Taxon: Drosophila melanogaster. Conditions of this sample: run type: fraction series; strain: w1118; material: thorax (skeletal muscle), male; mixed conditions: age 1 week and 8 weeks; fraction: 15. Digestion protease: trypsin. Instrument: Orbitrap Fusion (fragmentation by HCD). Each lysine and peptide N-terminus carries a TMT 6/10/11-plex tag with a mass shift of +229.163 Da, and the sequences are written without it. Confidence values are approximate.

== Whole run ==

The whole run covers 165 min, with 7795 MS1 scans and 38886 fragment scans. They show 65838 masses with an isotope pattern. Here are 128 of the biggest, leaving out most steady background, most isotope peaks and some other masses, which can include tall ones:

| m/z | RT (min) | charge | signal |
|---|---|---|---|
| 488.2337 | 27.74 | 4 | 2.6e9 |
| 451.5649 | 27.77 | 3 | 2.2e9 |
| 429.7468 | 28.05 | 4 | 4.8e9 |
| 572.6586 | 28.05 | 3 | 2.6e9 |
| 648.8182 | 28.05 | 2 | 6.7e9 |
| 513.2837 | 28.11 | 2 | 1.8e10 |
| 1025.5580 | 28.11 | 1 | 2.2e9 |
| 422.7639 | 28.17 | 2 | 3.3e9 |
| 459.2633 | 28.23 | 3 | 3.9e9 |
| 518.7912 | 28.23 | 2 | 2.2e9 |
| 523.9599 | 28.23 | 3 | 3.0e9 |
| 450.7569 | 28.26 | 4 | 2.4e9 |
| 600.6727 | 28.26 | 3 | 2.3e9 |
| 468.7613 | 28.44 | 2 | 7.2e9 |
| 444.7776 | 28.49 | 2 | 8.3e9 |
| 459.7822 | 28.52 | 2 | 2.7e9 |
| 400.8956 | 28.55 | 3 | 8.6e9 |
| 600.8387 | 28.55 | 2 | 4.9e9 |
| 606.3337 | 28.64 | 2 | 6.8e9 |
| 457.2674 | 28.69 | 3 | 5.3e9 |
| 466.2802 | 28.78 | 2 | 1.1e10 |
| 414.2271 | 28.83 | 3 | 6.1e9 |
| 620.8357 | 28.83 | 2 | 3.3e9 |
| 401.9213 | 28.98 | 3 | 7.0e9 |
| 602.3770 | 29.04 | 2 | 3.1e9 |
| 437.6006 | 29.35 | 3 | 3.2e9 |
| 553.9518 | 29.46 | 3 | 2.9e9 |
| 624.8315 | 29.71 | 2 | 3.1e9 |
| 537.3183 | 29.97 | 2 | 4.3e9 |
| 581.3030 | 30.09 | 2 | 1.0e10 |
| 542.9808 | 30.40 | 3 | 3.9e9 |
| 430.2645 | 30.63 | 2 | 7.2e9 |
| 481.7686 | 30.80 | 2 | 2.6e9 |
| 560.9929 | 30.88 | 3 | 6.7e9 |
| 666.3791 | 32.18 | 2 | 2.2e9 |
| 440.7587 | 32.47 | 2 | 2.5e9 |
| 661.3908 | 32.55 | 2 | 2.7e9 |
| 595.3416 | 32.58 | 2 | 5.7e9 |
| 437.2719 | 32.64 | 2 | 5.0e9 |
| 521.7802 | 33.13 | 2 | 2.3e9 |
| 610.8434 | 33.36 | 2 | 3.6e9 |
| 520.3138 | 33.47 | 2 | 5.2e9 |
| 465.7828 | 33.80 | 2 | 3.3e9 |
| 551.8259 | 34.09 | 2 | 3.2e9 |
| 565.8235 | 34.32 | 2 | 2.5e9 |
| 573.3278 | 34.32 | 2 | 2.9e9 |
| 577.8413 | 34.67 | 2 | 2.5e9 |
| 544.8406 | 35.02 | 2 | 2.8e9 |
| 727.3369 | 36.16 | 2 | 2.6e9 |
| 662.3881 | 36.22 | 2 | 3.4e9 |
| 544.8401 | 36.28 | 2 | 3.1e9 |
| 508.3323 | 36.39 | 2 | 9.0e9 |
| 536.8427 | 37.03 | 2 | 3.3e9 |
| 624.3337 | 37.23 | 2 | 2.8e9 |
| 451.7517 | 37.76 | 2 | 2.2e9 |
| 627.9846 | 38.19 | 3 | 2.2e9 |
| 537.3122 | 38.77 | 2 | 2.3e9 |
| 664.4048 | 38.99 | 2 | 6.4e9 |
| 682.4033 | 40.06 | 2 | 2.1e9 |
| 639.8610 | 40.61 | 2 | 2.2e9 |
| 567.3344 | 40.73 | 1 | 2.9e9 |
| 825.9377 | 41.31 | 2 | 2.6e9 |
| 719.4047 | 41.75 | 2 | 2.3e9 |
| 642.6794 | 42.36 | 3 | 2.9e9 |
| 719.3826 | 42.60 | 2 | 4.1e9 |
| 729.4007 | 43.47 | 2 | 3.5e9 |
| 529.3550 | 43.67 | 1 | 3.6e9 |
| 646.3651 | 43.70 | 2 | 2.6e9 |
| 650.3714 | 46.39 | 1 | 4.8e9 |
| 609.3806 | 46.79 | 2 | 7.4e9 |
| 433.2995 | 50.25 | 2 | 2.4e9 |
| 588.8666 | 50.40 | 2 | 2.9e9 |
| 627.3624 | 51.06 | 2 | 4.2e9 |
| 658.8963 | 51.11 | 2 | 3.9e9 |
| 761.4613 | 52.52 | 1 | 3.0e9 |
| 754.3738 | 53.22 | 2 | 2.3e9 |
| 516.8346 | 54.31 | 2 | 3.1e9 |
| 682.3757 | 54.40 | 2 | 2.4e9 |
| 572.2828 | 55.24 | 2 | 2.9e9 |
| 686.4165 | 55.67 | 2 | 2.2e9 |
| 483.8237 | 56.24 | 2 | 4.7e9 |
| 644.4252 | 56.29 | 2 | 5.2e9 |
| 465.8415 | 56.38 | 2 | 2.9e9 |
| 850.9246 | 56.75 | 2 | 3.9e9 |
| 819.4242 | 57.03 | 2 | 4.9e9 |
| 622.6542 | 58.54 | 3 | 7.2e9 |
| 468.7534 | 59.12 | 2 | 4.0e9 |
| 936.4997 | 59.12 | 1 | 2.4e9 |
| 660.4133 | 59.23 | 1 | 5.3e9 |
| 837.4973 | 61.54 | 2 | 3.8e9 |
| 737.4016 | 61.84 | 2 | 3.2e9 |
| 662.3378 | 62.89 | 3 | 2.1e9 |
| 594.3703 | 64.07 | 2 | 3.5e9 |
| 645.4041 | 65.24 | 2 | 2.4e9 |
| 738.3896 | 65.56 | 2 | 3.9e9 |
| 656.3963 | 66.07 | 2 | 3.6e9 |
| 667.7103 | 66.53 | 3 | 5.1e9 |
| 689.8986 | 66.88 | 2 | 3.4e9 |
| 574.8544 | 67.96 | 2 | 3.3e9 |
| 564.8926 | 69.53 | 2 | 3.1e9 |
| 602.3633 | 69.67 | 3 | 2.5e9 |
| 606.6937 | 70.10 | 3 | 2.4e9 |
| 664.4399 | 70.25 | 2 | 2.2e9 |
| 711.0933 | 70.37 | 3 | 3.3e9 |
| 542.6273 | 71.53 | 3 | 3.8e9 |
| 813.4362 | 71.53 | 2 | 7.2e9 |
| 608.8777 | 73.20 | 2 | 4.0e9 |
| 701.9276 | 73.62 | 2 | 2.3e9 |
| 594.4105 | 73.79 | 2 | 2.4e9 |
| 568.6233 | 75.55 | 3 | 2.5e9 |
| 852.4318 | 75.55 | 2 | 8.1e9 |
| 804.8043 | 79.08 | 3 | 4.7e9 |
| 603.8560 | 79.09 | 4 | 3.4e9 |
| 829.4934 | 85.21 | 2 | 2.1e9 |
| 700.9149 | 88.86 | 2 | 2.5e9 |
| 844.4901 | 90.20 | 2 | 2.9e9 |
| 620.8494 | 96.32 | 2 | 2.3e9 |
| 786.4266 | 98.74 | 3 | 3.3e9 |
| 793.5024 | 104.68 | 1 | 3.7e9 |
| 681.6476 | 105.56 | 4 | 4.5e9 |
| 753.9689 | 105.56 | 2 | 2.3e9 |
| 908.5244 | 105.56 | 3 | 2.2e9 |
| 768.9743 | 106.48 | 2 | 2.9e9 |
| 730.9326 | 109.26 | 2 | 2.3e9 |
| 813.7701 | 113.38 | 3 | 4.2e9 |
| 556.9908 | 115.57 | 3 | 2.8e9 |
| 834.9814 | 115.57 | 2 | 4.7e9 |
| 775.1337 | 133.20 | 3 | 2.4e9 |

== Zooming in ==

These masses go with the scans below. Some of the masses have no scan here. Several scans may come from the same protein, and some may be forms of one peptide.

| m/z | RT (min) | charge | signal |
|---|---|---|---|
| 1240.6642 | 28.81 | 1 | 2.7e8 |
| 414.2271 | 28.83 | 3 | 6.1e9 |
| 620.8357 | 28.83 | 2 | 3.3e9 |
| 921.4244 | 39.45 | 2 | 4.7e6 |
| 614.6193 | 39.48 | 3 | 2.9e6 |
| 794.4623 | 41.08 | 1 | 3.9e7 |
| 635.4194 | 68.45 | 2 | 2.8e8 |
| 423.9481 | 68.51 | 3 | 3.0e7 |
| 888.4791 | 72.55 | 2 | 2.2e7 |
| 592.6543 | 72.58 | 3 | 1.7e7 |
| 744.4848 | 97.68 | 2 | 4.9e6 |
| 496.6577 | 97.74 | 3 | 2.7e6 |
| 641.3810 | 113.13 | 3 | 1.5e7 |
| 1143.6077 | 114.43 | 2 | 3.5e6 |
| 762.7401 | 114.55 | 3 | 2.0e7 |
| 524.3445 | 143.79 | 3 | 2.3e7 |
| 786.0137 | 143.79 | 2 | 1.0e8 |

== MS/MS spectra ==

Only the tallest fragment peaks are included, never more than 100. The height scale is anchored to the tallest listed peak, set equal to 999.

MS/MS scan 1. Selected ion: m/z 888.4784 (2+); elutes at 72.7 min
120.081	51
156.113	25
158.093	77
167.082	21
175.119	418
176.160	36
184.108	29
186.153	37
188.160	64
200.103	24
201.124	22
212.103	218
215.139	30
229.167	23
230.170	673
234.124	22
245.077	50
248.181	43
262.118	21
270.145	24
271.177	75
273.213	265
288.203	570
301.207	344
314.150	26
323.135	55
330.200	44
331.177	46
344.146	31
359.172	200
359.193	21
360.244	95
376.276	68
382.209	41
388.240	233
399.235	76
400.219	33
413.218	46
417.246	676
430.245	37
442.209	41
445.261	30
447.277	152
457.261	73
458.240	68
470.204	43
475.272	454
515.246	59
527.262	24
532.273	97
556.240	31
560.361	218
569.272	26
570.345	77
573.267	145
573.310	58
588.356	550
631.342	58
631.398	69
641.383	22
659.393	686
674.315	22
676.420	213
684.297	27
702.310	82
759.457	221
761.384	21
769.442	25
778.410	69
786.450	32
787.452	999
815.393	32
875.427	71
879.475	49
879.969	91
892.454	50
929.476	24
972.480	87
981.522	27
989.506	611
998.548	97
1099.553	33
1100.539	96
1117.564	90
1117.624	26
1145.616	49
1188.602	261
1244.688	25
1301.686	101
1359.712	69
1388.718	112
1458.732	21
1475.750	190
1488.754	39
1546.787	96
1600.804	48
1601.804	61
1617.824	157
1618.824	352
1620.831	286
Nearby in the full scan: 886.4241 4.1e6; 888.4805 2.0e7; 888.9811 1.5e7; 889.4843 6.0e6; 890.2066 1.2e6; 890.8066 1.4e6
Candidate: ASSLAQPNFVDEIR - firm
Peaks accounted for:
m/z 120.081: imm(F)
m/z 158.093: y1-17
m/z 175.119: y1
m/z 184.108: int(PN-28)
m/z 200.103: int(AQ)
m/z 201.124: int(SL)
m/z 212.103: int(PN)
m/z 230.170: tag ion
m/z 234.124: int(NF-28)
m/z 245.077: int(DE)
m/z 262.118: int(NF)
m/z 271.177: y2-17
m/z 273.213: a1
m/z 288.203: y2
m/z 301.207: b1
m/z 344.146: int(VDE)
m/z 359.172: int(PNF)
m/z 359.193: int(SSLA)
m/z 360.244: a2
m/z 388.240: b2
m/z 399.235: y3-18
m/z 400.219: y3-17
m/z 417.246: y3
m/z 447.277: a3
m/z 457.261: b3-18
m/z 458.240: int(PNFV)
m/z 475.272: b3
m/z 515.246: y4-17
m/z 532.273: y4
m/z 560.361: a4
m/z 570.345: b4-18
m/z 573.267: int(PNFVD)
m/z 588.356: b4
m/z 631.342: y5
m/z 631.398: a5
m/z 641.383: b5-18
m/z 659.393: b5
m/z 702.310: int(PNFVDE)
m/z 759.457: a6
m/z 761.384: y6-17
m/z 769.442: b6-18
m/z 778.410: y6
m/z 787.452: b6
m/z 875.427: y7-17
m/z 879.475: prec-18^2
m/z 879.969: prec-17^2
m/z 892.454: y7
m/z 972.480: y8-17
m/z 981.522: b8-17
m/z 989.506: y8
m/z 998.548: b8
m/z 1099.553: y9-18
m/z 1100.539: y9-17
m/z 1117.564: y9
m/z 1117.624: a9
m/z 1145.616: b9
m/z 1188.602: y10
m/z 1244.688: b10
m/z 1301.686: y11
m/z 1359.712: b11
m/z 1388.718: y12
m/z 1458.732: y13-17
m/z 1475.750: y13
m/z 1488.754: b12

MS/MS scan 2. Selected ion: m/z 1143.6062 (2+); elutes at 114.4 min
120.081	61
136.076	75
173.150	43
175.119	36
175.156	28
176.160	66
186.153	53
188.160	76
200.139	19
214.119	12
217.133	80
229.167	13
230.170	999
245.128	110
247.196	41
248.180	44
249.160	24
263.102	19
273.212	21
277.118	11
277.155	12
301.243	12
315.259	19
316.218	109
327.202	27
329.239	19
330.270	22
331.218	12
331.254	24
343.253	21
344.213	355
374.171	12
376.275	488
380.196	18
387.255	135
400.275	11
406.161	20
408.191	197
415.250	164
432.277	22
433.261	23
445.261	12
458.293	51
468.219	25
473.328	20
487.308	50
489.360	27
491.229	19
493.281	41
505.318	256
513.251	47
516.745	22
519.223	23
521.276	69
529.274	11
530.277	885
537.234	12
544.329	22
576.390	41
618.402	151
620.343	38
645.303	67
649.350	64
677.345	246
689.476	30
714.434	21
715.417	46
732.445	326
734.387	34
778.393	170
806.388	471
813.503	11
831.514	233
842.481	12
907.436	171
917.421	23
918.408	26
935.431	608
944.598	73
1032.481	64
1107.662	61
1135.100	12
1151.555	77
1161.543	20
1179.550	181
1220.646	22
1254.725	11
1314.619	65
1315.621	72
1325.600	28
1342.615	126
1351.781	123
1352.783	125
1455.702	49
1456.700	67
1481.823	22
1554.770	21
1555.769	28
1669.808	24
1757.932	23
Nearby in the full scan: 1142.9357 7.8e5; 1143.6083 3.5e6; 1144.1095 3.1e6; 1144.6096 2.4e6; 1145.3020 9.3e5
Candidate: NADFEEPFYIVNIEK - firm
Peaks accounted for:
m/z 120.081: imm(F)
m/z 136.076: imm(Y)
m/z 214.119: int(VN)
m/z 217.133: int(PF-28)
m/z 230.170: tag ion
m/z 245.128: int(PF)
m/z 249.160: int(YI-28)
m/z 263.102: int(DF)
m/z 277.118: int(FE)
m/z 277.155: int(YI)
m/z 316.218: a1
m/z 327.202: int(IVN)
m/z 344.213: b1
m/z 374.171: int(EPF)
m/z 376.275: y1
m/z 387.255: a2
m/z 406.161: int(FEE)
m/z 408.191: int(PFY)
m/z 415.250: b2
m/z 487.308: y2-18
m/z 505.318: y2
m/z 513.251: b3-17
m/z 521.276: int(PFYI)
m/z 530.277: b3
m/z 537.234: int(EPFY)
m/z 618.402: y3
m/z 620.343: int(PFYIV)
m/z 649.350: a4
m/z 677.345: b4
m/z 714.434: y4-18
m/z 715.417: y4-17
m/z 732.445: y4
m/z 734.387: int(PFYIVN)
m/z 778.393: a5
m/z 806.388: b5
m/z 813.503: y5-18
m/z 831.514: y5
m/z 907.436: a6
m/z 917.421: b6-18
m/z 918.408: b6-17
m/z 935.431: b6
m/z 944.598: y6
m/z 1032.481: b7
m/z 1107.662: y7
m/z 1135.100: prec-17^2
m/z 1151.555: a8
m/z 1161.543: b8-18
m/z 1179.550: b8
m/z 1254.725: y8
m/z 1314.619: a9
m/z 1315.621: a9+i
m/z 1325.600: b9-17
m/z 1342.615: b9
m/z 1351.781: y9
m/z 1352.783: y9+i
m/z 1455.702: b10
m/z 1456.700: b10+i
m/z 1554.770: b11
m/z 1555.769: b11+i

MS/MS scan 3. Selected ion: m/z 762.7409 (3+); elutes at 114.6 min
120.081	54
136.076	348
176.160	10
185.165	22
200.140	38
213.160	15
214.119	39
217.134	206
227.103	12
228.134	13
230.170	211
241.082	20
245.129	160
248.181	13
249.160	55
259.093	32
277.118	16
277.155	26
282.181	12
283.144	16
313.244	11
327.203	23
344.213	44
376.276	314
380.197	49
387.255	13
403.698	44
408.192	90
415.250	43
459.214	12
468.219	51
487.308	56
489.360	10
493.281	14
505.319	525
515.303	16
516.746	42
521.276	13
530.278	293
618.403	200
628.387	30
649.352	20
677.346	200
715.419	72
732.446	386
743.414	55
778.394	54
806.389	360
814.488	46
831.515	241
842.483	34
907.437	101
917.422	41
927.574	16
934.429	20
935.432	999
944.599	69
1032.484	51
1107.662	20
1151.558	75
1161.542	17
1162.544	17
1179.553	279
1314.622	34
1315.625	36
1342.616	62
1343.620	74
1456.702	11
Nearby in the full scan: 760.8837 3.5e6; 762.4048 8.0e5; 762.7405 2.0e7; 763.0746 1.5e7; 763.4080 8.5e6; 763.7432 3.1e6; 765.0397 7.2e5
Same neutral mass as scan 2, in a different charge state and at about the same time. Recurring here: scan 2's b9, y1, y2, y3, y4, y5, y6 and y7.
Candidate: NADFEEPFYIVNIEK - firm
Peaks accounted for:
m/z 120.081: imm(F)
m/z 136.076: imm(Y)
m/z 185.165: int(IV-28)
m/z 200.140: int(NI-28)
m/z 213.160: int(IV)
m/z 214.119: int(VN)
m/z 217.134: int(PF-28)
m/z 227.103: int(EP)
m/z 228.134: int(NI)
m/z 230.170: tag ion
m/z 241.082: int(EE-18)
m/z 245.129: int(PF)
m/z 249.160: int(YI-28)
m/z 259.093: int(EE)
m/z 277.118: int(FE)
m/z 277.155: int(YI)
m/z 327.203: int(IVN)
m/z 344.213: b1
m/z 376.276: y1
m/z 387.255: a2
m/z 408.192: int(PFY)
m/z 415.250: b2
m/z 487.308: y2-18
m/z 505.319: y2
m/z 521.276: int(PFYI)
m/z 530.278: b3
m/z 618.403: y3
m/z 649.352: a4
m/z 677.346: b4
m/z 715.419: y4-17
m/z 732.446: y4
m/z 778.394: a5
m/z 806.389: b5
m/z 814.488: y5-17
m/z 831.515: y5
m/z 907.437: a6
m/z 917.422: b6-18
m/z 927.574: y6-17
m/z 935.432: b6
m/z 944.599: y6
m/z 1032.484: b7
m/z 1107.662: y7
m/z 1151.558: a8
m/z 1161.542: b8-18
m/z 1162.544: b8-18+i
m/z 1179.553: b8
m/z 1314.622: a9
m/z 1315.625: a9+i
m/z 1342.616: b9
m/z 1343.620: b9+i

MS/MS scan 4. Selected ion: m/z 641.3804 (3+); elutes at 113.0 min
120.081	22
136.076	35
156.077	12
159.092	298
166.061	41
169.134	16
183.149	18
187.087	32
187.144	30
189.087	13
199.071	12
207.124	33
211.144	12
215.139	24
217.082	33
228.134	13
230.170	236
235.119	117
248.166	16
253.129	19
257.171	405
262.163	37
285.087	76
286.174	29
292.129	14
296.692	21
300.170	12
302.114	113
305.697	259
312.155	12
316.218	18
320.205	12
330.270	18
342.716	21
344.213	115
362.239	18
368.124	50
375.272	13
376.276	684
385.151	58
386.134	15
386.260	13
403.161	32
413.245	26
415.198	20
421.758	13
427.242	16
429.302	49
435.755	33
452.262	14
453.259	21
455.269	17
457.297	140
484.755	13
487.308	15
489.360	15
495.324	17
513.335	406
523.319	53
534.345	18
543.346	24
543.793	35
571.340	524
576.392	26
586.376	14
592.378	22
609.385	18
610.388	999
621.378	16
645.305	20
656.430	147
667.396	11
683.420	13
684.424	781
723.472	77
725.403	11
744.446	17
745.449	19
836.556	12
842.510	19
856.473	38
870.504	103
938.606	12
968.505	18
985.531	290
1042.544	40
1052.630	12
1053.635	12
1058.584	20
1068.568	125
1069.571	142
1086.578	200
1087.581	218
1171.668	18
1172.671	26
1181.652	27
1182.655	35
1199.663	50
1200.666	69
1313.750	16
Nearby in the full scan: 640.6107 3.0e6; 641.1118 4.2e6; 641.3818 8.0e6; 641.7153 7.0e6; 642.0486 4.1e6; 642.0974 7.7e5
Candidate: NINIWDTLLPHK - firm
Peaks accounted for:
m/z 159.092: imm(W)
m/z 183.149: int(LP-28)
m/z 187.144: int(TL-28)
m/z 189.087: int(DT-28)
m/z 199.071: int(DT-18)
m/z 207.124: int(PH-28)
m/z 211.144: int(LP)
m/z 215.139: int(TL)
m/z 217.082: int(DT)
m/z 228.134: int(IN)
m/z 230.170: tag ion
m/z 235.119: int(PH)
m/z 257.171: y2^2
m/z 300.170: int(IW)
m/z 302.114: int(WD)
m/z 305.697: y3^2
m/z 316.218: a1
m/z 344.213: b1
m/z 362.239: y4^2
m/z 376.276: y1
m/z 385.151: int(WDT-18)
m/z 403.161: int(WDT)
m/z 415.198: int(IWD)
m/z 429.302: a2
m/z 457.297: b2
m/z 495.324: y2-18
m/z 513.335: y2
m/z 543.346: a3
m/z 571.340: b3
m/z 592.378: y3-18
m/z 610.388: y3
m/z 656.430: a4
m/z 667.396: b4-17
m/z 684.424: b4
m/z 723.472: y4
m/z 836.556: y5
m/z 842.510: a5
m/z 870.504: b5
m/z 968.505: b6-17
m/z 985.531: b6
m/z 1052.630: y7
m/z 1053.635: y7+i
m/z 1058.584: a7
m/z 1068.568: b7-18
m/z 1069.571: b7-18+i
m/z 1086.578: b7
m/z 1087.581: b7+i
m/z 1171.668: a8
m/z 1181.652: b8-18
m/z 1182.655: b8-18+i
m/z 1199.663: b8
m/z 1200.666: b8+i

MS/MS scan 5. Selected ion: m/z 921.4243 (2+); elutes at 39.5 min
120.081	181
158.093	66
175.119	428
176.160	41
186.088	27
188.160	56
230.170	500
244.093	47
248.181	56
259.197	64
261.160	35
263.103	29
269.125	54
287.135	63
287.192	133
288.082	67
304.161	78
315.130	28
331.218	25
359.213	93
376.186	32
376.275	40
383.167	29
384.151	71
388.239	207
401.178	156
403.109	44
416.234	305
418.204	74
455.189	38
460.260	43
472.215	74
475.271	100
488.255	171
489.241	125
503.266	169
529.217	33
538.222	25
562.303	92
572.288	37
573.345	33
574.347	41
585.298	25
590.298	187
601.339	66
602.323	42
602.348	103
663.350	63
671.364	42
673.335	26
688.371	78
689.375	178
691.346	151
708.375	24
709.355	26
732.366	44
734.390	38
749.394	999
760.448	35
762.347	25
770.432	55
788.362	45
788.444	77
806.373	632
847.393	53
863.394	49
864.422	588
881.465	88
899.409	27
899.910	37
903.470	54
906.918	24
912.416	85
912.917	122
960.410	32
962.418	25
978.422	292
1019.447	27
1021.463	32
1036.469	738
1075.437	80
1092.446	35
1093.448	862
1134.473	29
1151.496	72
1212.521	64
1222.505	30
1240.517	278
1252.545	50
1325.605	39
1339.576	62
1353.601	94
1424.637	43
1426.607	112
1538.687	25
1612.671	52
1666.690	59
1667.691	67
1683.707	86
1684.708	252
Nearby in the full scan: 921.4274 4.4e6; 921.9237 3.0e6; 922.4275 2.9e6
Candidate: GESSTDGDDFLANER - firm
Peaks accounted for:
m/z 120.081: imm(F)
m/z 158.093: y1-17
m/z 175.119: y1
m/z 186.088: int(AN)
m/z 230.170: tag ion
m/z 244.093: int(NE)
m/z 259.197: a1
m/z 261.160: int(FL)
m/z 263.103: int(DF)
m/z 287.135: y2-17
m/z 287.192: b1
m/z 288.082: int(DGD)
m/z 304.161: y2
m/z 315.130: int(ANE)
m/z 376.186: int(DFL)
m/z 388.239: a2
m/z 401.178: y3-17
m/z 403.109: int(DGDD)
m/z 416.234: b2
m/z 418.204: y3
m/z 472.215: y4-17
m/z 475.271: a3
m/z 489.241: y4
m/z 503.266: b3
m/z 562.303: a4
m/z 572.288: b4-18
m/z 585.298: y5-17
m/z 590.298: b4
m/z 602.323: y5
m/z 663.350: a5
m/z 673.335: b5-18
m/z 691.346: b5
m/z 732.366: y6-17
m/z 749.394: y6
m/z 788.362: b6-18
m/z 806.373: b6
m/z 847.393: y7-17
m/z 863.394: b7
m/z 864.422: y7
m/z 912.416: prec-18^2
m/z 912.917: prec-18^2+i
m/z 960.410: b8-18
m/z 962.418: y8-17
m/z 978.422: b8
m/z 1019.447: y9-17
m/z 1036.469: y9
m/z 1075.437: b9-18
m/z 1093.448: b9
m/z 1134.473: y10-17
m/z 1151.496: y10
m/z 1212.521: a10
m/z 1222.505: b10-18
m/z 1240.517: b10
m/z 1252.545: y11
m/z 1325.605: a11
m/z 1339.576: y12
m/z 1353.601: b11
m/z 1424.637: b12
m/z 1426.607: y13
m/z 1538.687: b13

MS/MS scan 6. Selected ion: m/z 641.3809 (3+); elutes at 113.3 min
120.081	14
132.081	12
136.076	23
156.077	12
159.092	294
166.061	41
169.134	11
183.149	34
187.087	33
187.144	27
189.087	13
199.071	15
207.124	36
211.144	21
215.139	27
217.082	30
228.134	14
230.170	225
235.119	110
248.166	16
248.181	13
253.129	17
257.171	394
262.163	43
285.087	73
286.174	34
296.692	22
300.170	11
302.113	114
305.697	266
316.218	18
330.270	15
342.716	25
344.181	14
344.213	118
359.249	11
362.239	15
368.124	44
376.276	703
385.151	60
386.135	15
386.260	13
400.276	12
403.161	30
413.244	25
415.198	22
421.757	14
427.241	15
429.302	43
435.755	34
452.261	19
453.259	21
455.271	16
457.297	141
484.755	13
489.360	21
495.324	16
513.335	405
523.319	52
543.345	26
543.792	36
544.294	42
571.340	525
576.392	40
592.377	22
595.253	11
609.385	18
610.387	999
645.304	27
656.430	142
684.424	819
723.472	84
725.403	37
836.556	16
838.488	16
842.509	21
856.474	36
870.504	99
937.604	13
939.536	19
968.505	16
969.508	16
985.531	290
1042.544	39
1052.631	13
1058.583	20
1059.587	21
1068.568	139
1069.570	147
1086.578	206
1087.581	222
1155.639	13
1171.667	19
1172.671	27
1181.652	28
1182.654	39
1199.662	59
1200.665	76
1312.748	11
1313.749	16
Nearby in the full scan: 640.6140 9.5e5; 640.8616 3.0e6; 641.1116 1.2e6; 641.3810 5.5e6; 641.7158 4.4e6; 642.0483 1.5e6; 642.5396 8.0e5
The same precursor as scan 4 and at about the same time. Shared peaks include scan 4's y2, y2^2, y3, y3^2, y4, y4^2, y5 and y7.
Candidate: NINIWDTLLPHK - firm
Peaks accounted for:
m/z 159.092: imm(W)
m/z 183.149: int(LP-28)
m/z 187.144: int(TL-28)
m/z 189.087: int(DT-28)
m/z 199.071: int(DT-18)
m/z 207.124: int(PH-28)
m/z 211.144: int(LP)
m/z 215.139: int(TL)
m/z 217.082: int(DT)
m/z 228.134: int(IN)
m/z 230.170: tag ion
m/z 235.119: int(PH)
m/z 257.171: y2^2
m/z 300.170: int(IW)
m/z 302.113: int(WD)
m/z 305.697: y3^2
m/z 316.218: a1
m/z 344.213: b1
m/z 359.249: y1-17
m/z 362.239: y4^2
m/z 376.276: y1
m/z 385.151: int(WDT-18)
m/z 403.161: int(WDT)
m/z 415.198: int(IWD)
m/z 429.302: a2
m/z 457.297: b2
m/z 495.324: y2-18
m/z 513.335: y2
m/z 543.345: a3
m/z 571.340: b3
m/z 592.377: y3-18
m/z 610.387: y3
m/z 656.430: a4
m/z 684.424: b4
m/z 723.472: y4
m/z 836.556: y5
m/z 842.509: a5
m/z 870.504: b5
m/z 937.604: y6
m/z 968.505: b6-17
m/z 969.508: b6-17+i
m/z 985.531: b6
m/z 1052.631: y7
m/z 1058.583: a7
m/z 1059.587: a7+i
m/z 1068.568: b7-18
m/z 1069.570: b7-18+i
m/z 1086.578: b7
m/z 1087.581: b7+i
m/z 1171.667: a8
m/z 1172.671: a8+i
m/z 1181.652: b8-18
m/z 1182.654: b8-18+i
m/z 1199.662: b8
m/z 1200.665: b8+i
m/z 1312.748: b9
m/z 1313.749: b9+i

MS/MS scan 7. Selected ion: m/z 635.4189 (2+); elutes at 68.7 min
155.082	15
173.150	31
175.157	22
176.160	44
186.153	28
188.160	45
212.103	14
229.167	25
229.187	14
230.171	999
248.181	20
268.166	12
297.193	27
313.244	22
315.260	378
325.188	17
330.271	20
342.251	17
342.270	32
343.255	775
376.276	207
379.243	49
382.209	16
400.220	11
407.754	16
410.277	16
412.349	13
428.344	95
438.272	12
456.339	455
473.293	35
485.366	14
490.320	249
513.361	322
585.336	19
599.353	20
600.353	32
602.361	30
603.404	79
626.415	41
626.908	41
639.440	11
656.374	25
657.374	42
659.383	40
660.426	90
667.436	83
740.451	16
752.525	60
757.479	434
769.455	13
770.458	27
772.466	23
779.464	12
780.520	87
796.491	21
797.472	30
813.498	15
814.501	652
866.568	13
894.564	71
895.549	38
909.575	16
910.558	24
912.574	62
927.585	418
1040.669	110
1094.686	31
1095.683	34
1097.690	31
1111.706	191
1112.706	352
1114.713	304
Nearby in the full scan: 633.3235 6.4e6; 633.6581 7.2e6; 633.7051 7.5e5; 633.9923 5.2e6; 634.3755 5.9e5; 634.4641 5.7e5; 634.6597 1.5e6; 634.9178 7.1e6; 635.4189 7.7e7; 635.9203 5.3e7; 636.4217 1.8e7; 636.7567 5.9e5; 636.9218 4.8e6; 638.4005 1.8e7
Candidate: LLGPGLNK - firm
Peaks accounted for:
m/z 155.082: int(GP)
m/z 212.103: int(GPG)
m/z 230.171: tag ion
m/z 268.166: int(LGP)
m/z 315.260: a1
m/z 325.188: int(LGPG)
m/z 343.255: b1
m/z 376.276: y1
m/z 379.243: y5^2
m/z 382.209: int(PGLN)
m/z 407.754: y6^2
m/z 428.344: a2
m/z 456.339: b2
m/z 473.293: y2-17
m/z 485.366: a3
m/z 490.320: y2
m/z 513.361: b3
m/z 603.404: y3
m/z 626.415: prec-18^2
m/z 626.908: prec-17^2
m/z 639.440: a5
m/z 660.426: y4
m/z 667.436: b5
m/z 740.451: y5-17
m/z 752.525: a6
m/z 757.479: y5
m/z 780.520: b6
m/z 797.472: y6-17
m/z 814.501: y6
m/z 866.568: a7
m/z 894.564: b7
m/z 910.558: y7-17
m/z 927.585: y7

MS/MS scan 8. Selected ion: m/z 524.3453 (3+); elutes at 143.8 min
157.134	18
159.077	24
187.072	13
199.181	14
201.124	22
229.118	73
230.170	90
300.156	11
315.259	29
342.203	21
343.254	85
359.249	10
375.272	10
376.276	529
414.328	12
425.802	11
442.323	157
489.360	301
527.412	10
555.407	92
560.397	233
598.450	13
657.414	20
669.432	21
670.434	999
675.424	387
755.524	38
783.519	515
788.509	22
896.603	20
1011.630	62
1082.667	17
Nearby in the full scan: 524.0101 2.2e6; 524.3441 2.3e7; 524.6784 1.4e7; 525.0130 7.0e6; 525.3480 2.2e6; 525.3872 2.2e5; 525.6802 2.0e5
Candidate: IVIDLIDAIK - firm
Peaks accounted for:
m/z 159.077: int(DA-28)
m/z 187.072: int(DA)
m/z 201.124: int(ID-28)
m/z 229.118: int(ID)
m/z 230.170: tag ion
m/z 300.156: int(IDA)
m/z 315.259: a1
m/z 342.203: int(IDL)
m/z 343.254: b1
m/z 359.249: y1-17
m/z 376.276: y1
m/z 414.328: a2
m/z 442.323: b2
m/z 489.360: y2
m/z 527.412: a3
m/z 555.407: b3
m/z 560.397: y3
m/z 657.414: y4-18
m/z 670.434: b4
m/z 675.424: y4
m/z 755.524: a5
m/z 783.519: b5
m/z 788.509: y5
m/z 896.603: b6
m/z 1011.630: b7
m/z 1082.667: b8

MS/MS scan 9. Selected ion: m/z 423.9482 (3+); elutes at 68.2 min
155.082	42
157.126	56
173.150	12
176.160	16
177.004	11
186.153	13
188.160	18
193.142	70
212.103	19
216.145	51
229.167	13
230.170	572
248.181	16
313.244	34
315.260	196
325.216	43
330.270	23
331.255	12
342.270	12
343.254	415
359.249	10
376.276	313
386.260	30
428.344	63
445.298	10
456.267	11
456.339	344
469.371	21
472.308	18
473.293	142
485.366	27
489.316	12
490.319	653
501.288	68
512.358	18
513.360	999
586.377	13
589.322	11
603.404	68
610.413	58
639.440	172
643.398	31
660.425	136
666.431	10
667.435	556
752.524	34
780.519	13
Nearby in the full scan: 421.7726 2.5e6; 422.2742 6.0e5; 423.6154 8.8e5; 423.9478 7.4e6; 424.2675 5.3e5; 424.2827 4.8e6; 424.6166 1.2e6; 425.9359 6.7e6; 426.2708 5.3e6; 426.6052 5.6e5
Same neutral mass as scan 7, in a different charge state and at about the same time. Recurring here: scan 7's b2, b3, b5, b6, y1, y2, y3 and y4.
Candidate: LLGPGLNK - firm
Peaks accounted for:
m/z 155.082: int(GP)
m/z 212.103: int(GPG)
m/z 230.170: tag ion
m/z 315.260: a1
m/z 343.254: b1
m/z 359.249: y1-17
m/z 376.276: y1
m/z 428.344: a2
m/z 456.339: b2
m/z 472.308: y2-18
m/z 473.293: y2-17
m/z 485.366: a3
m/z 490.319: y2
m/z 513.360: b3
m/z 586.377: y3-17
m/z 603.404: y3
m/z 610.413: b4
m/z 639.440: a5
m/z 643.398: y4-17
m/z 660.425: y4
m/z 667.435: b5
m/z 752.524: a6
m/z 780.519: b6

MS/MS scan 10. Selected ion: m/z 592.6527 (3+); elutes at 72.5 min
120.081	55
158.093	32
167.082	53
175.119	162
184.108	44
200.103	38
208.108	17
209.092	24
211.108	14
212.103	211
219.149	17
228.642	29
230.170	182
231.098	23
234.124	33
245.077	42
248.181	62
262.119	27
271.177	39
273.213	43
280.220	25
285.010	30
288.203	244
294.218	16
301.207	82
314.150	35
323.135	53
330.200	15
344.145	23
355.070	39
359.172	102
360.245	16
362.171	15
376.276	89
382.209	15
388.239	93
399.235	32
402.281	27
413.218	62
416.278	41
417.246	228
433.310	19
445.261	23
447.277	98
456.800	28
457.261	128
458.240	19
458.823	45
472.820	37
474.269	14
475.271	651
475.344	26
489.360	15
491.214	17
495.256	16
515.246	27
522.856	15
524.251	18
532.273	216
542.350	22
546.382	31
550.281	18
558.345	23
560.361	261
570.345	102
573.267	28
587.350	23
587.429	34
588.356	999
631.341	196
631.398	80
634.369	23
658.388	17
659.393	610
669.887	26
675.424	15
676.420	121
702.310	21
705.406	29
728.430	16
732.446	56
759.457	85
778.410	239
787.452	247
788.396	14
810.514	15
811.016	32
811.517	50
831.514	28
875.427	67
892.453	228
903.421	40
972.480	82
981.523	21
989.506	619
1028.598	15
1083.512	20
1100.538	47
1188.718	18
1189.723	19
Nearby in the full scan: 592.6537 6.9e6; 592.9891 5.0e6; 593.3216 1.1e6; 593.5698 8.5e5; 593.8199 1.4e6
The same neutral mass as scan 1, at another charge and at about the same time. Recurring here: that scan's y1, y2, y3, y4, y5, y6, y7 and y8.
Candidate: ASSLAQPNFVDEIR - firm
Peaks accounted for:
m/z 120.081: imm(F)
m/z 158.093: y1-17
m/z 175.119: y1
m/z 184.108: int(PN-28)
m/z 200.103: int(AQ)
m/z 212.103: int(PN)
m/z 230.170: tag ion
m/z 234.124: int(NF-28)
m/z 245.077: int(DE)
m/z 262.119: int(NF)
m/z 271.177: y2-17
m/z 273.213: a1
m/z 288.203: y2
m/z 301.207: b1
m/z 344.145: int(VDE)
m/z 359.172: int(PNF)
m/z 360.245: a2
m/z 362.171: int(FVD)
m/z 388.239: b2
m/z 399.235: y3-18
m/z 417.246: y3
m/z 447.277: a3
m/z 457.261: b3-18
m/z 458.240: int(PNFV)
m/z 475.271: b3
m/z 491.214: int(FVDE)
m/z 495.256: y8^2
m/z 515.246: y4-17
m/z 532.273: y4
m/z 550.281: y9-18^2
m/z 560.361: a4
m/z 570.345: b4-18
m/z 573.267: int(PNFVD)
m/z 588.356: b4
m/z 631.341: y5
m/z 631.398: a5
m/z 659.393: b5
m/z 702.310: int(PNFVDE)
m/z 759.457: a6
m/z 778.410: y6
m/z 787.452: b6
m/z 875.427: y7-17
m/z 892.453: y7
m/z 972.480: y8-17
m/z 981.523: b8-17
m/z 989.506: y8
m/z 1100.538: y9-17

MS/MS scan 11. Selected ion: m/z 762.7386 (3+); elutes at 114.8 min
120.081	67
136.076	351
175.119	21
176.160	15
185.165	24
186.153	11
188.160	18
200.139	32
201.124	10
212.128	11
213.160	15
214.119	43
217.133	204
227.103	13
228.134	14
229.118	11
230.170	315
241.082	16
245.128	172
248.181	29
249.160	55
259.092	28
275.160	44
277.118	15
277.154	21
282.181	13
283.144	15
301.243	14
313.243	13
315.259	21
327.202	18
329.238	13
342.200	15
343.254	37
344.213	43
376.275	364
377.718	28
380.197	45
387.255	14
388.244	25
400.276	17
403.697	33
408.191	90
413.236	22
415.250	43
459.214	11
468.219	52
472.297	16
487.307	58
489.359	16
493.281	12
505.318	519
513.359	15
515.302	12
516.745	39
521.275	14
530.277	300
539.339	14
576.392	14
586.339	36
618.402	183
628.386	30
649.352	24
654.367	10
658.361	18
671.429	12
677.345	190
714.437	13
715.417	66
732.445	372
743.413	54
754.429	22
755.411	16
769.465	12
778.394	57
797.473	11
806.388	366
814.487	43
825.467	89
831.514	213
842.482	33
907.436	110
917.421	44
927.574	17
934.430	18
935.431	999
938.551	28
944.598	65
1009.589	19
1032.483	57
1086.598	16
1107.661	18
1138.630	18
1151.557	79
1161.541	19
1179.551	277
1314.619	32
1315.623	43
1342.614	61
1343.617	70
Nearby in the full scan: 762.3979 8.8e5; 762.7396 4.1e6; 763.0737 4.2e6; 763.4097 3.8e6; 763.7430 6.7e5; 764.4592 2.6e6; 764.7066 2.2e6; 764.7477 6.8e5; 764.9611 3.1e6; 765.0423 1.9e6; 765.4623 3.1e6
The same neutral mass as scan 2, in a different charge state and at about the same time. The peaks in common include scan 2's b9, y1, y2, y3, y4, y5, y6 and y7.
Candidate: NADFEEPFYIVNIEK - firm
Peaks accounted for:
m/z 120.081: imm(F)
m/z 136.076: imm(Y)
m/z 185.165: int(IV-28)
m/z 200.139: int(NI-28)
m/z 213.160: int(IV)
m/z 214.119: int(VN)
m/z 217.133: int(PF-28)
m/z 227.103: int(EP)
m/z 228.134: int(NI)
m/z 230.170: tag ion
m/z 241.082: int(EE-18)
m/z 245.128: int(PF)
m/z 249.160: int(YI-28)
m/z 259.092: int(EE)
m/z 277.118: int(FE)
m/z 277.154: int(YI)
m/z 327.202: int(IVN)
m/z 344.213: b1
m/z 376.275: y1
m/z 387.255: a2
m/z 408.191: int(PFY)
m/z 415.250: b2
m/z 487.307: y2-18
m/z 505.318: y2
m/z 521.275: int(PFYI)
m/z 530.277: b3
m/z 618.402: y3
m/z 649.352: a4
m/z 677.345: b4
m/z 714.437: y4-18
m/z 715.417: y4-17
m/z 732.445: y4
m/z 778.394: a5
m/z 806.388: b5
m/z 814.487: y5-17
m/z 831.514: y5
m/z 907.436: a6
m/z 917.421: b6-18
m/z 927.574: y6-17
m/z 935.431: b6
m/z 944.598: y6
m/z 1032.483: b7
m/z 1107.661: y7
m/z 1151.557: a8
m/z 1161.541: b8-18
m/z 1179.551: b8
m/z 1314.619: a9
m/z 1315.623: a9+i
m/z 1342.614: b9
m/z 1343.617: b9+i

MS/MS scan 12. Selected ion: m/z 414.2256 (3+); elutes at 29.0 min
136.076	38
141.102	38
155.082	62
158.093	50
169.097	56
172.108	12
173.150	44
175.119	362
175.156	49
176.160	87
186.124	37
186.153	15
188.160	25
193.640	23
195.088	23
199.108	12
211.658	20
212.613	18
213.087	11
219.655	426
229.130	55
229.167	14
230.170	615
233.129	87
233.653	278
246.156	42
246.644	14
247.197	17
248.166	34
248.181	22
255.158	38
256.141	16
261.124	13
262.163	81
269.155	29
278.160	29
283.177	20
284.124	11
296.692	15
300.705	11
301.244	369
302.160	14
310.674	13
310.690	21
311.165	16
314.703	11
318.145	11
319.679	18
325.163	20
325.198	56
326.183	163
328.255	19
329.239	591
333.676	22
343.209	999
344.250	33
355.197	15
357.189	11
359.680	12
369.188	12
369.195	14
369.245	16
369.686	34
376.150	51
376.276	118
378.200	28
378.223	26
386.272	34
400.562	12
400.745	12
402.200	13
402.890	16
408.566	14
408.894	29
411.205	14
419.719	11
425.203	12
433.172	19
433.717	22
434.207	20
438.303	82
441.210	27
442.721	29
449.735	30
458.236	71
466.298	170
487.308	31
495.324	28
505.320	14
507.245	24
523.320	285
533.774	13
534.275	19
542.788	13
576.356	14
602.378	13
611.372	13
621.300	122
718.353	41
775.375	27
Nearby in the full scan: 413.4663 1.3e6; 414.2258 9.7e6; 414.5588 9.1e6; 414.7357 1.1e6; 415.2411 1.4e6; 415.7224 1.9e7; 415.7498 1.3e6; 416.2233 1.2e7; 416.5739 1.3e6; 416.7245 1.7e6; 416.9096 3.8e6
Candidate: VHGPYDPAR - firm
Peaks accounted for:
m/z 136.076: imm(Y)
m/z 141.102: int(PA-28)
m/z 155.082: int(GP)
m/z 158.093: y1-17
m/z 169.097: int(PA)
m/z 172.108: y3^2
m/z 175.119: y1
m/z 195.088: int(HG)
m/z 213.087: int(DP)
m/z 229.130: y2-17
m/z 230.170: tag ion
m/z 233.129: int(PY-28)
m/z 233.653: b2^2
m/z 246.156: y2
m/z 261.124: int(PY)
m/z 262.163: b3^2
m/z 284.124: int(DPA)
m/z 301.244: a1
m/z 310.690: b4^2
m/z 318.145: int(GPY)
m/z 325.198: y3-18
m/z 326.183: y3-17
m/z 329.239: b1
m/z 343.209: y3
m/z 359.680: y6^2
m/z 376.150: int(PYD)
m/z 433.172: int(GPYD)
m/z 438.303: a2
m/z 441.210: y4-17
m/z 449.735: b6^2
m/z 458.236: y4
m/z 466.298: b2
m/z 495.324: a3
m/z 523.320: b3
m/z 533.774: b8^2
m/z 621.300: y5
m/z 718.353: y6
m/z 775.375: y7

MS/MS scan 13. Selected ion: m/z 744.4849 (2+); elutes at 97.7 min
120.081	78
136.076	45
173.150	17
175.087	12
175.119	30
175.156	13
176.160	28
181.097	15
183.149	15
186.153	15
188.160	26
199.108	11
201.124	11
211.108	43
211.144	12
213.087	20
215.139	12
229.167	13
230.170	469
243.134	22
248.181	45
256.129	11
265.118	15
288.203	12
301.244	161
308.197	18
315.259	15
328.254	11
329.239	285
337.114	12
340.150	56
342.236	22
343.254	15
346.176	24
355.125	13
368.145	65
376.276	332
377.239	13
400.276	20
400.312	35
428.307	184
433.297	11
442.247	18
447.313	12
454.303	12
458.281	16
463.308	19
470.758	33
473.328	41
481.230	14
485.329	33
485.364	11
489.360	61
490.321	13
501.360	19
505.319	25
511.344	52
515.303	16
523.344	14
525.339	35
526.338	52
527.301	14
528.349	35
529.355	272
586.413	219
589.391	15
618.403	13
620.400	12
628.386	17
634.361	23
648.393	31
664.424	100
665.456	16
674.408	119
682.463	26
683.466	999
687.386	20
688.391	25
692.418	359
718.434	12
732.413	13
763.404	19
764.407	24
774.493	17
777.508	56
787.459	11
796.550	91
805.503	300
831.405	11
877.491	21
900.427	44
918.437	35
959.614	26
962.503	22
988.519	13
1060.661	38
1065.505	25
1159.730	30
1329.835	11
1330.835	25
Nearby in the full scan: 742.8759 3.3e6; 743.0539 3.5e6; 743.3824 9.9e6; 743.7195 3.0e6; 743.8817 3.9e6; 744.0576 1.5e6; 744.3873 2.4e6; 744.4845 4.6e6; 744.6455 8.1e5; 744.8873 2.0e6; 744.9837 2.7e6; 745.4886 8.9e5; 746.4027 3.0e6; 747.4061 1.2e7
Candidate: VVTYLPPIK - firm
Peaks accounted for:
m/z 136.076: imm(Y)
m/z 183.149: int(LP-28)
m/z 201.124: int(VT)
m/z 211.144: int(LP)
m/z 230.170: tag ion
m/z 265.118: int(TY)
m/z 301.244: a1
m/z 308.197: int(LPP)
m/z 329.239: b1
m/z 342.236: y4^2
m/z 376.276: y1
m/z 400.312: a2
m/z 428.307: b2
m/z 489.360: y2
m/z 501.360: a3
m/z 511.344: b3-18
m/z 529.355: b3
m/z 586.413: y3
m/z 664.424: a4
m/z 665.456: y4-18
m/z 674.408: b4-18
m/z 683.466: y4
m/z 692.418: b4
m/z 777.508: a5
m/z 796.550: y5
m/z 805.503: b5
m/z 959.614: y6
m/z 1060.661: y7
m/z 1159.730: y8

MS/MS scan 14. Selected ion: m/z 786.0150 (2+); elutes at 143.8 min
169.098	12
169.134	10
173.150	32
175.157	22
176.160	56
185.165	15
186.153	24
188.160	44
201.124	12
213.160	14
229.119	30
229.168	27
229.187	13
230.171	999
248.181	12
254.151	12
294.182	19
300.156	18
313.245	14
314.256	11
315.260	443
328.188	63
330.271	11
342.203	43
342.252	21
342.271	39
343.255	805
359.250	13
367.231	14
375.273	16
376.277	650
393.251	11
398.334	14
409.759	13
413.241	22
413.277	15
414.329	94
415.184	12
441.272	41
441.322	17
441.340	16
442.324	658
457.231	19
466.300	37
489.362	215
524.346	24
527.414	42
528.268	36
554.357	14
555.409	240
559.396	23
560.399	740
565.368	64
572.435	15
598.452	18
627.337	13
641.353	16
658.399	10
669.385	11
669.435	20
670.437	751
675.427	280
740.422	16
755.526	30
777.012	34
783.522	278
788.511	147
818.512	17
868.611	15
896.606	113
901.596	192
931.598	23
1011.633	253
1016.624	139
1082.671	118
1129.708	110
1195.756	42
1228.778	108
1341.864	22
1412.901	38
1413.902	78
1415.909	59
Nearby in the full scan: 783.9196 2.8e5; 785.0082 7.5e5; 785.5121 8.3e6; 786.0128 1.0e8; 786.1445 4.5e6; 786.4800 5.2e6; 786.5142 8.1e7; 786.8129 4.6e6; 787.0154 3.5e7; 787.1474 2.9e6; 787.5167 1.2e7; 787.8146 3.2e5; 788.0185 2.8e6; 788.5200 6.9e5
The same neutral mass as scan 8, in a different charge state and at about the same time. The peaks in common include that scan's b6, b7, b8, y1, y2, y3, y4 and y5.
Candidate: IVIDLIDAIK - firm
Peaks accounted for:
m/z 185.165: int(VI-28)
m/z 201.124: int(ID-28)
m/z 213.160: int(VI)
m/z 229.119: int(ID)
m/z 230.171: tag ion
m/z 300.156: int(IDA)
m/z 315.260: a1
m/z 328.188: int(VID)
m/z 342.203: int(IDL)
m/z 343.255: b1
m/z 359.250: y1-17
m/z 376.277: y1
m/z 413.241: int(LIDA)
m/z 414.329: a2
m/z 441.272: int(VIDL)
m/z 442.324: b2
m/z 457.231: int(DLID)
m/z 489.362: y2
m/z 527.414: a3
m/z 555.409: b3
m/z 560.399: y3
m/z 658.399: y4-17
m/z 670.437: b4
m/z 675.427: y4
m/z 755.526: a5
m/z 777.012: prec-18^2
m/z 783.522: b5
m/z 788.511: y5
m/z 868.611: a6
m/z 896.606: b6
m/z 901.596: y6
m/z 1011.633: b7
m/z 1016.624: y7
m/z 1082.671: b8
m/z 1129.708: y8
m/z 1195.756: b9
m/z 1228.778: y9

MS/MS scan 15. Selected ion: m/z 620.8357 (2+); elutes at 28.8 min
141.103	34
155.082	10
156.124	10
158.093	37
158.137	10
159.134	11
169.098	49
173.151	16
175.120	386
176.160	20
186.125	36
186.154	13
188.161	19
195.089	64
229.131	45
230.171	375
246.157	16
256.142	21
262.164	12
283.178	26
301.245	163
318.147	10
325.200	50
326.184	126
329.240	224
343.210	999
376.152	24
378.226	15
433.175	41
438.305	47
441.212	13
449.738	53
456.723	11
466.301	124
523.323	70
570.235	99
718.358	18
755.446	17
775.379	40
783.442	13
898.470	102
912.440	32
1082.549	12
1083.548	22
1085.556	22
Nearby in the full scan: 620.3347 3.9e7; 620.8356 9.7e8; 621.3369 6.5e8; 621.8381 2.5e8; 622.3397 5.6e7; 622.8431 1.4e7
Same neutral mass as scan 12, at another charge and at about the same time. Shared peaks include that scan's b2, b3, b6^2, y1, y2, y3, y6 and y7.
Candidate: VHGPYDPAR - firm
Peaks accounted for:
m/z 141.103: int(PA-28)
m/z 155.082: int(GP)
m/z 158.093: y1-17
m/z 169.098: int(PA)
m/z 175.120: y1
m/z 195.089: int(HG)
m/z 229.131: y2-17
m/z 230.171: tag ion
m/z 246.157: y2
m/z 301.245: a1
m/z 318.147: int(GPY)
m/z 325.200: y3-18
m/z 326.184: y3-17
m/z 329.240: b1
m/z 343.210: y3
m/z 376.152: int(PYD)
m/z 433.175: int(GPYD)
m/z 438.305: a2
m/z 441.212: y4-17
m/z 449.738: b6^2
m/z 456.723: y8^2
m/z 466.301: b2
m/z 523.323: b3
m/z 718.358: y6
m/z 755.446: a5
m/z 775.379: y7
m/z 783.442: b5
m/z 898.470: b6
m/z 912.440: y8

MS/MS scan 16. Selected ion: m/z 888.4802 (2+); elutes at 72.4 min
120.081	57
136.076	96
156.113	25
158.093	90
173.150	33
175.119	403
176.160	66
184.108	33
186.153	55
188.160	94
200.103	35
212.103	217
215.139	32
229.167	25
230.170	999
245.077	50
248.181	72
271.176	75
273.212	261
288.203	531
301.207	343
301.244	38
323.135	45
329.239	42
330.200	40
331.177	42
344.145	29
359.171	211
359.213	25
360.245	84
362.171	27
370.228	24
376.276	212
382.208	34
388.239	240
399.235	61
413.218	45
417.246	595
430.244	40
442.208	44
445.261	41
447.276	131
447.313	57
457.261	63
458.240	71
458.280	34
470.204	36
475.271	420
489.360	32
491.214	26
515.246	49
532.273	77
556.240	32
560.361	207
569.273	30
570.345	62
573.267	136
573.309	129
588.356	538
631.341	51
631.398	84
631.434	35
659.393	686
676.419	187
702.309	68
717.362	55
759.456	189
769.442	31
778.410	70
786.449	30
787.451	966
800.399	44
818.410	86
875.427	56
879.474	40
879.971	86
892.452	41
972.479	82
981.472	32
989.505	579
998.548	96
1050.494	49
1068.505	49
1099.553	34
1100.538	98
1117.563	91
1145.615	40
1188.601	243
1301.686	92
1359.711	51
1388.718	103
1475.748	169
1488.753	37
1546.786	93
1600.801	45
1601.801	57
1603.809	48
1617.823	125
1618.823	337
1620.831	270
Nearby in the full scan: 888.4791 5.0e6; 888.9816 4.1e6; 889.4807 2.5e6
Same precursor as scan 1 and at about the same time. Shared peaks include that scan's y6, y7, y8, y9, y10, y11, y12 and y13.
Candidate: ASSLAQPNFVDEIR - firm
Peaks accounted for:
m/z 120.081: imm(F)
m/z 158.093: y1-17
m/z 175.119: y1
m/z 184.108: int(PN-28)
m/z 200.103: int(AQ)
m/z 212.103: int(PN)
m/z 230.170: tag ion
m/z 245.077: int(DE)
m/z 271.176: y2-17
m/z 273.212: a1
m/z 288.203: y2
m/z 301.207: b1
m/z 344.145: int(VDE)
m/z 359.171: int(PNF)
m/z 360.245: a2
m/z 362.171: int(FVD)
m/z 370.228: b2-18
m/z 388.239: b2
m/z 399.235: y3-18
m/z 417.246: y3
m/z 447.276: a3
m/z 457.261: b3-18
m/z 458.240: int(PNFV)
m/z 475.271: b3
m/z 491.214: int(FVDE)
m/z 515.246: y4-17
m/z 532.273: y4
m/z 560.361: a4
m/z 570.345: b4-18
m/z 573.267: int(PNFVD)
m/z 588.356: b4
m/z 631.341: y5
m/z 631.398: a5
m/z 659.393: b5
m/z 702.309: int(PNFVDE)
m/z 759.456: a6
m/z 769.442: b6-18
m/z 778.410: y6
m/z 787.451: b6
m/z 875.427: y7-17
m/z 879.474: prec-18^2
m/z 879.971: prec-17^2
m/z 892.452: y7
m/z 972.479: y8-17
m/z 989.505: y8
m/z 998.548: b8
m/z 1099.553: y9-18
m/z 1100.538: y9-17
m/z 1117.563: y9
m/z 1145.615: b9
m/z 1188.601: y10
m/z 1301.686: y11
m/z 1359.711: b11
m/z 1388.718: y12
m/z 1475.748: y13
m/z 1488.753: b12

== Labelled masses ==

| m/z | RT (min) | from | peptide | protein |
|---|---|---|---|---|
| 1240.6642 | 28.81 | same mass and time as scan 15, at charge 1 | VHGPYDPAR | ATPsynF |
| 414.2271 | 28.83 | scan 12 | VHGPYDPAR | ATPsynF |
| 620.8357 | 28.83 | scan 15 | VHGPYDPAR | ATPsynF |
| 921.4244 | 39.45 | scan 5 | GESSTDGDDFLANER | Uncharacterized protein, isoform C (A8DY97) |
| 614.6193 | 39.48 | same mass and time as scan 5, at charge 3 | GESSTDGDDFLANER | Uncharacterized protein, isoform C (A8DY97) |
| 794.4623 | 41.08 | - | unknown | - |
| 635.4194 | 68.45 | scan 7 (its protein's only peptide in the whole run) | LLGPGLNK | RpL10Ab (rests on one peptide) |
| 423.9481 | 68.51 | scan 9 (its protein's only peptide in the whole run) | LLGPGLNK | RpL10Ab (rests on one peptide) |
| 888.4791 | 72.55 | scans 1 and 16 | ASSLAQPNFVDEIR | Rbcn-3A |
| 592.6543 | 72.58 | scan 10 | ASSLAQPNFVDEIR | Rbcn-3A |
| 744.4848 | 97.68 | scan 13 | VVTYLPPIK | Uncharacterized protein, isoform C (A8DY97) |
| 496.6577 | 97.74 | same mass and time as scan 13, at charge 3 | VVTYLPPIK | Uncharacterized protein, isoform C (A8DY97) |
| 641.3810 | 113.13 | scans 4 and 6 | NINIWDTLLPHK | Rbcn-3A |
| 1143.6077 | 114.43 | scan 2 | NADFEEPFYIVNIEK | Rbcn-3A |
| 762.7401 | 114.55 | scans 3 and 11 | NADFEEPFYIVNIEK | Rbcn-3A |
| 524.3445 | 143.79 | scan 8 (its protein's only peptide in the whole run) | IVIDLIDAIK | Fim-RD (rests on one peptide) |
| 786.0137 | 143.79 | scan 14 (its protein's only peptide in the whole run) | IVIDLIDAIK | Fim-RD (rests on one peptide) |

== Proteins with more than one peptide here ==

- Scans 1, 2, 3, 4, 6, 10, 11 and 16: 3 peptides of Uncharacterized protein DmX (Rbcn-3A, Q24593). These scans cover residues 1067-1081, 1467-1480 and 3271-3282 of its 3429 residues.
- Scans 5 and 13: 2 peptides of Uncharacterized protein, isoform C (CG7701, A8DY97). These scans cover residues 607-621 and 1404-1412 of its 1510 residues.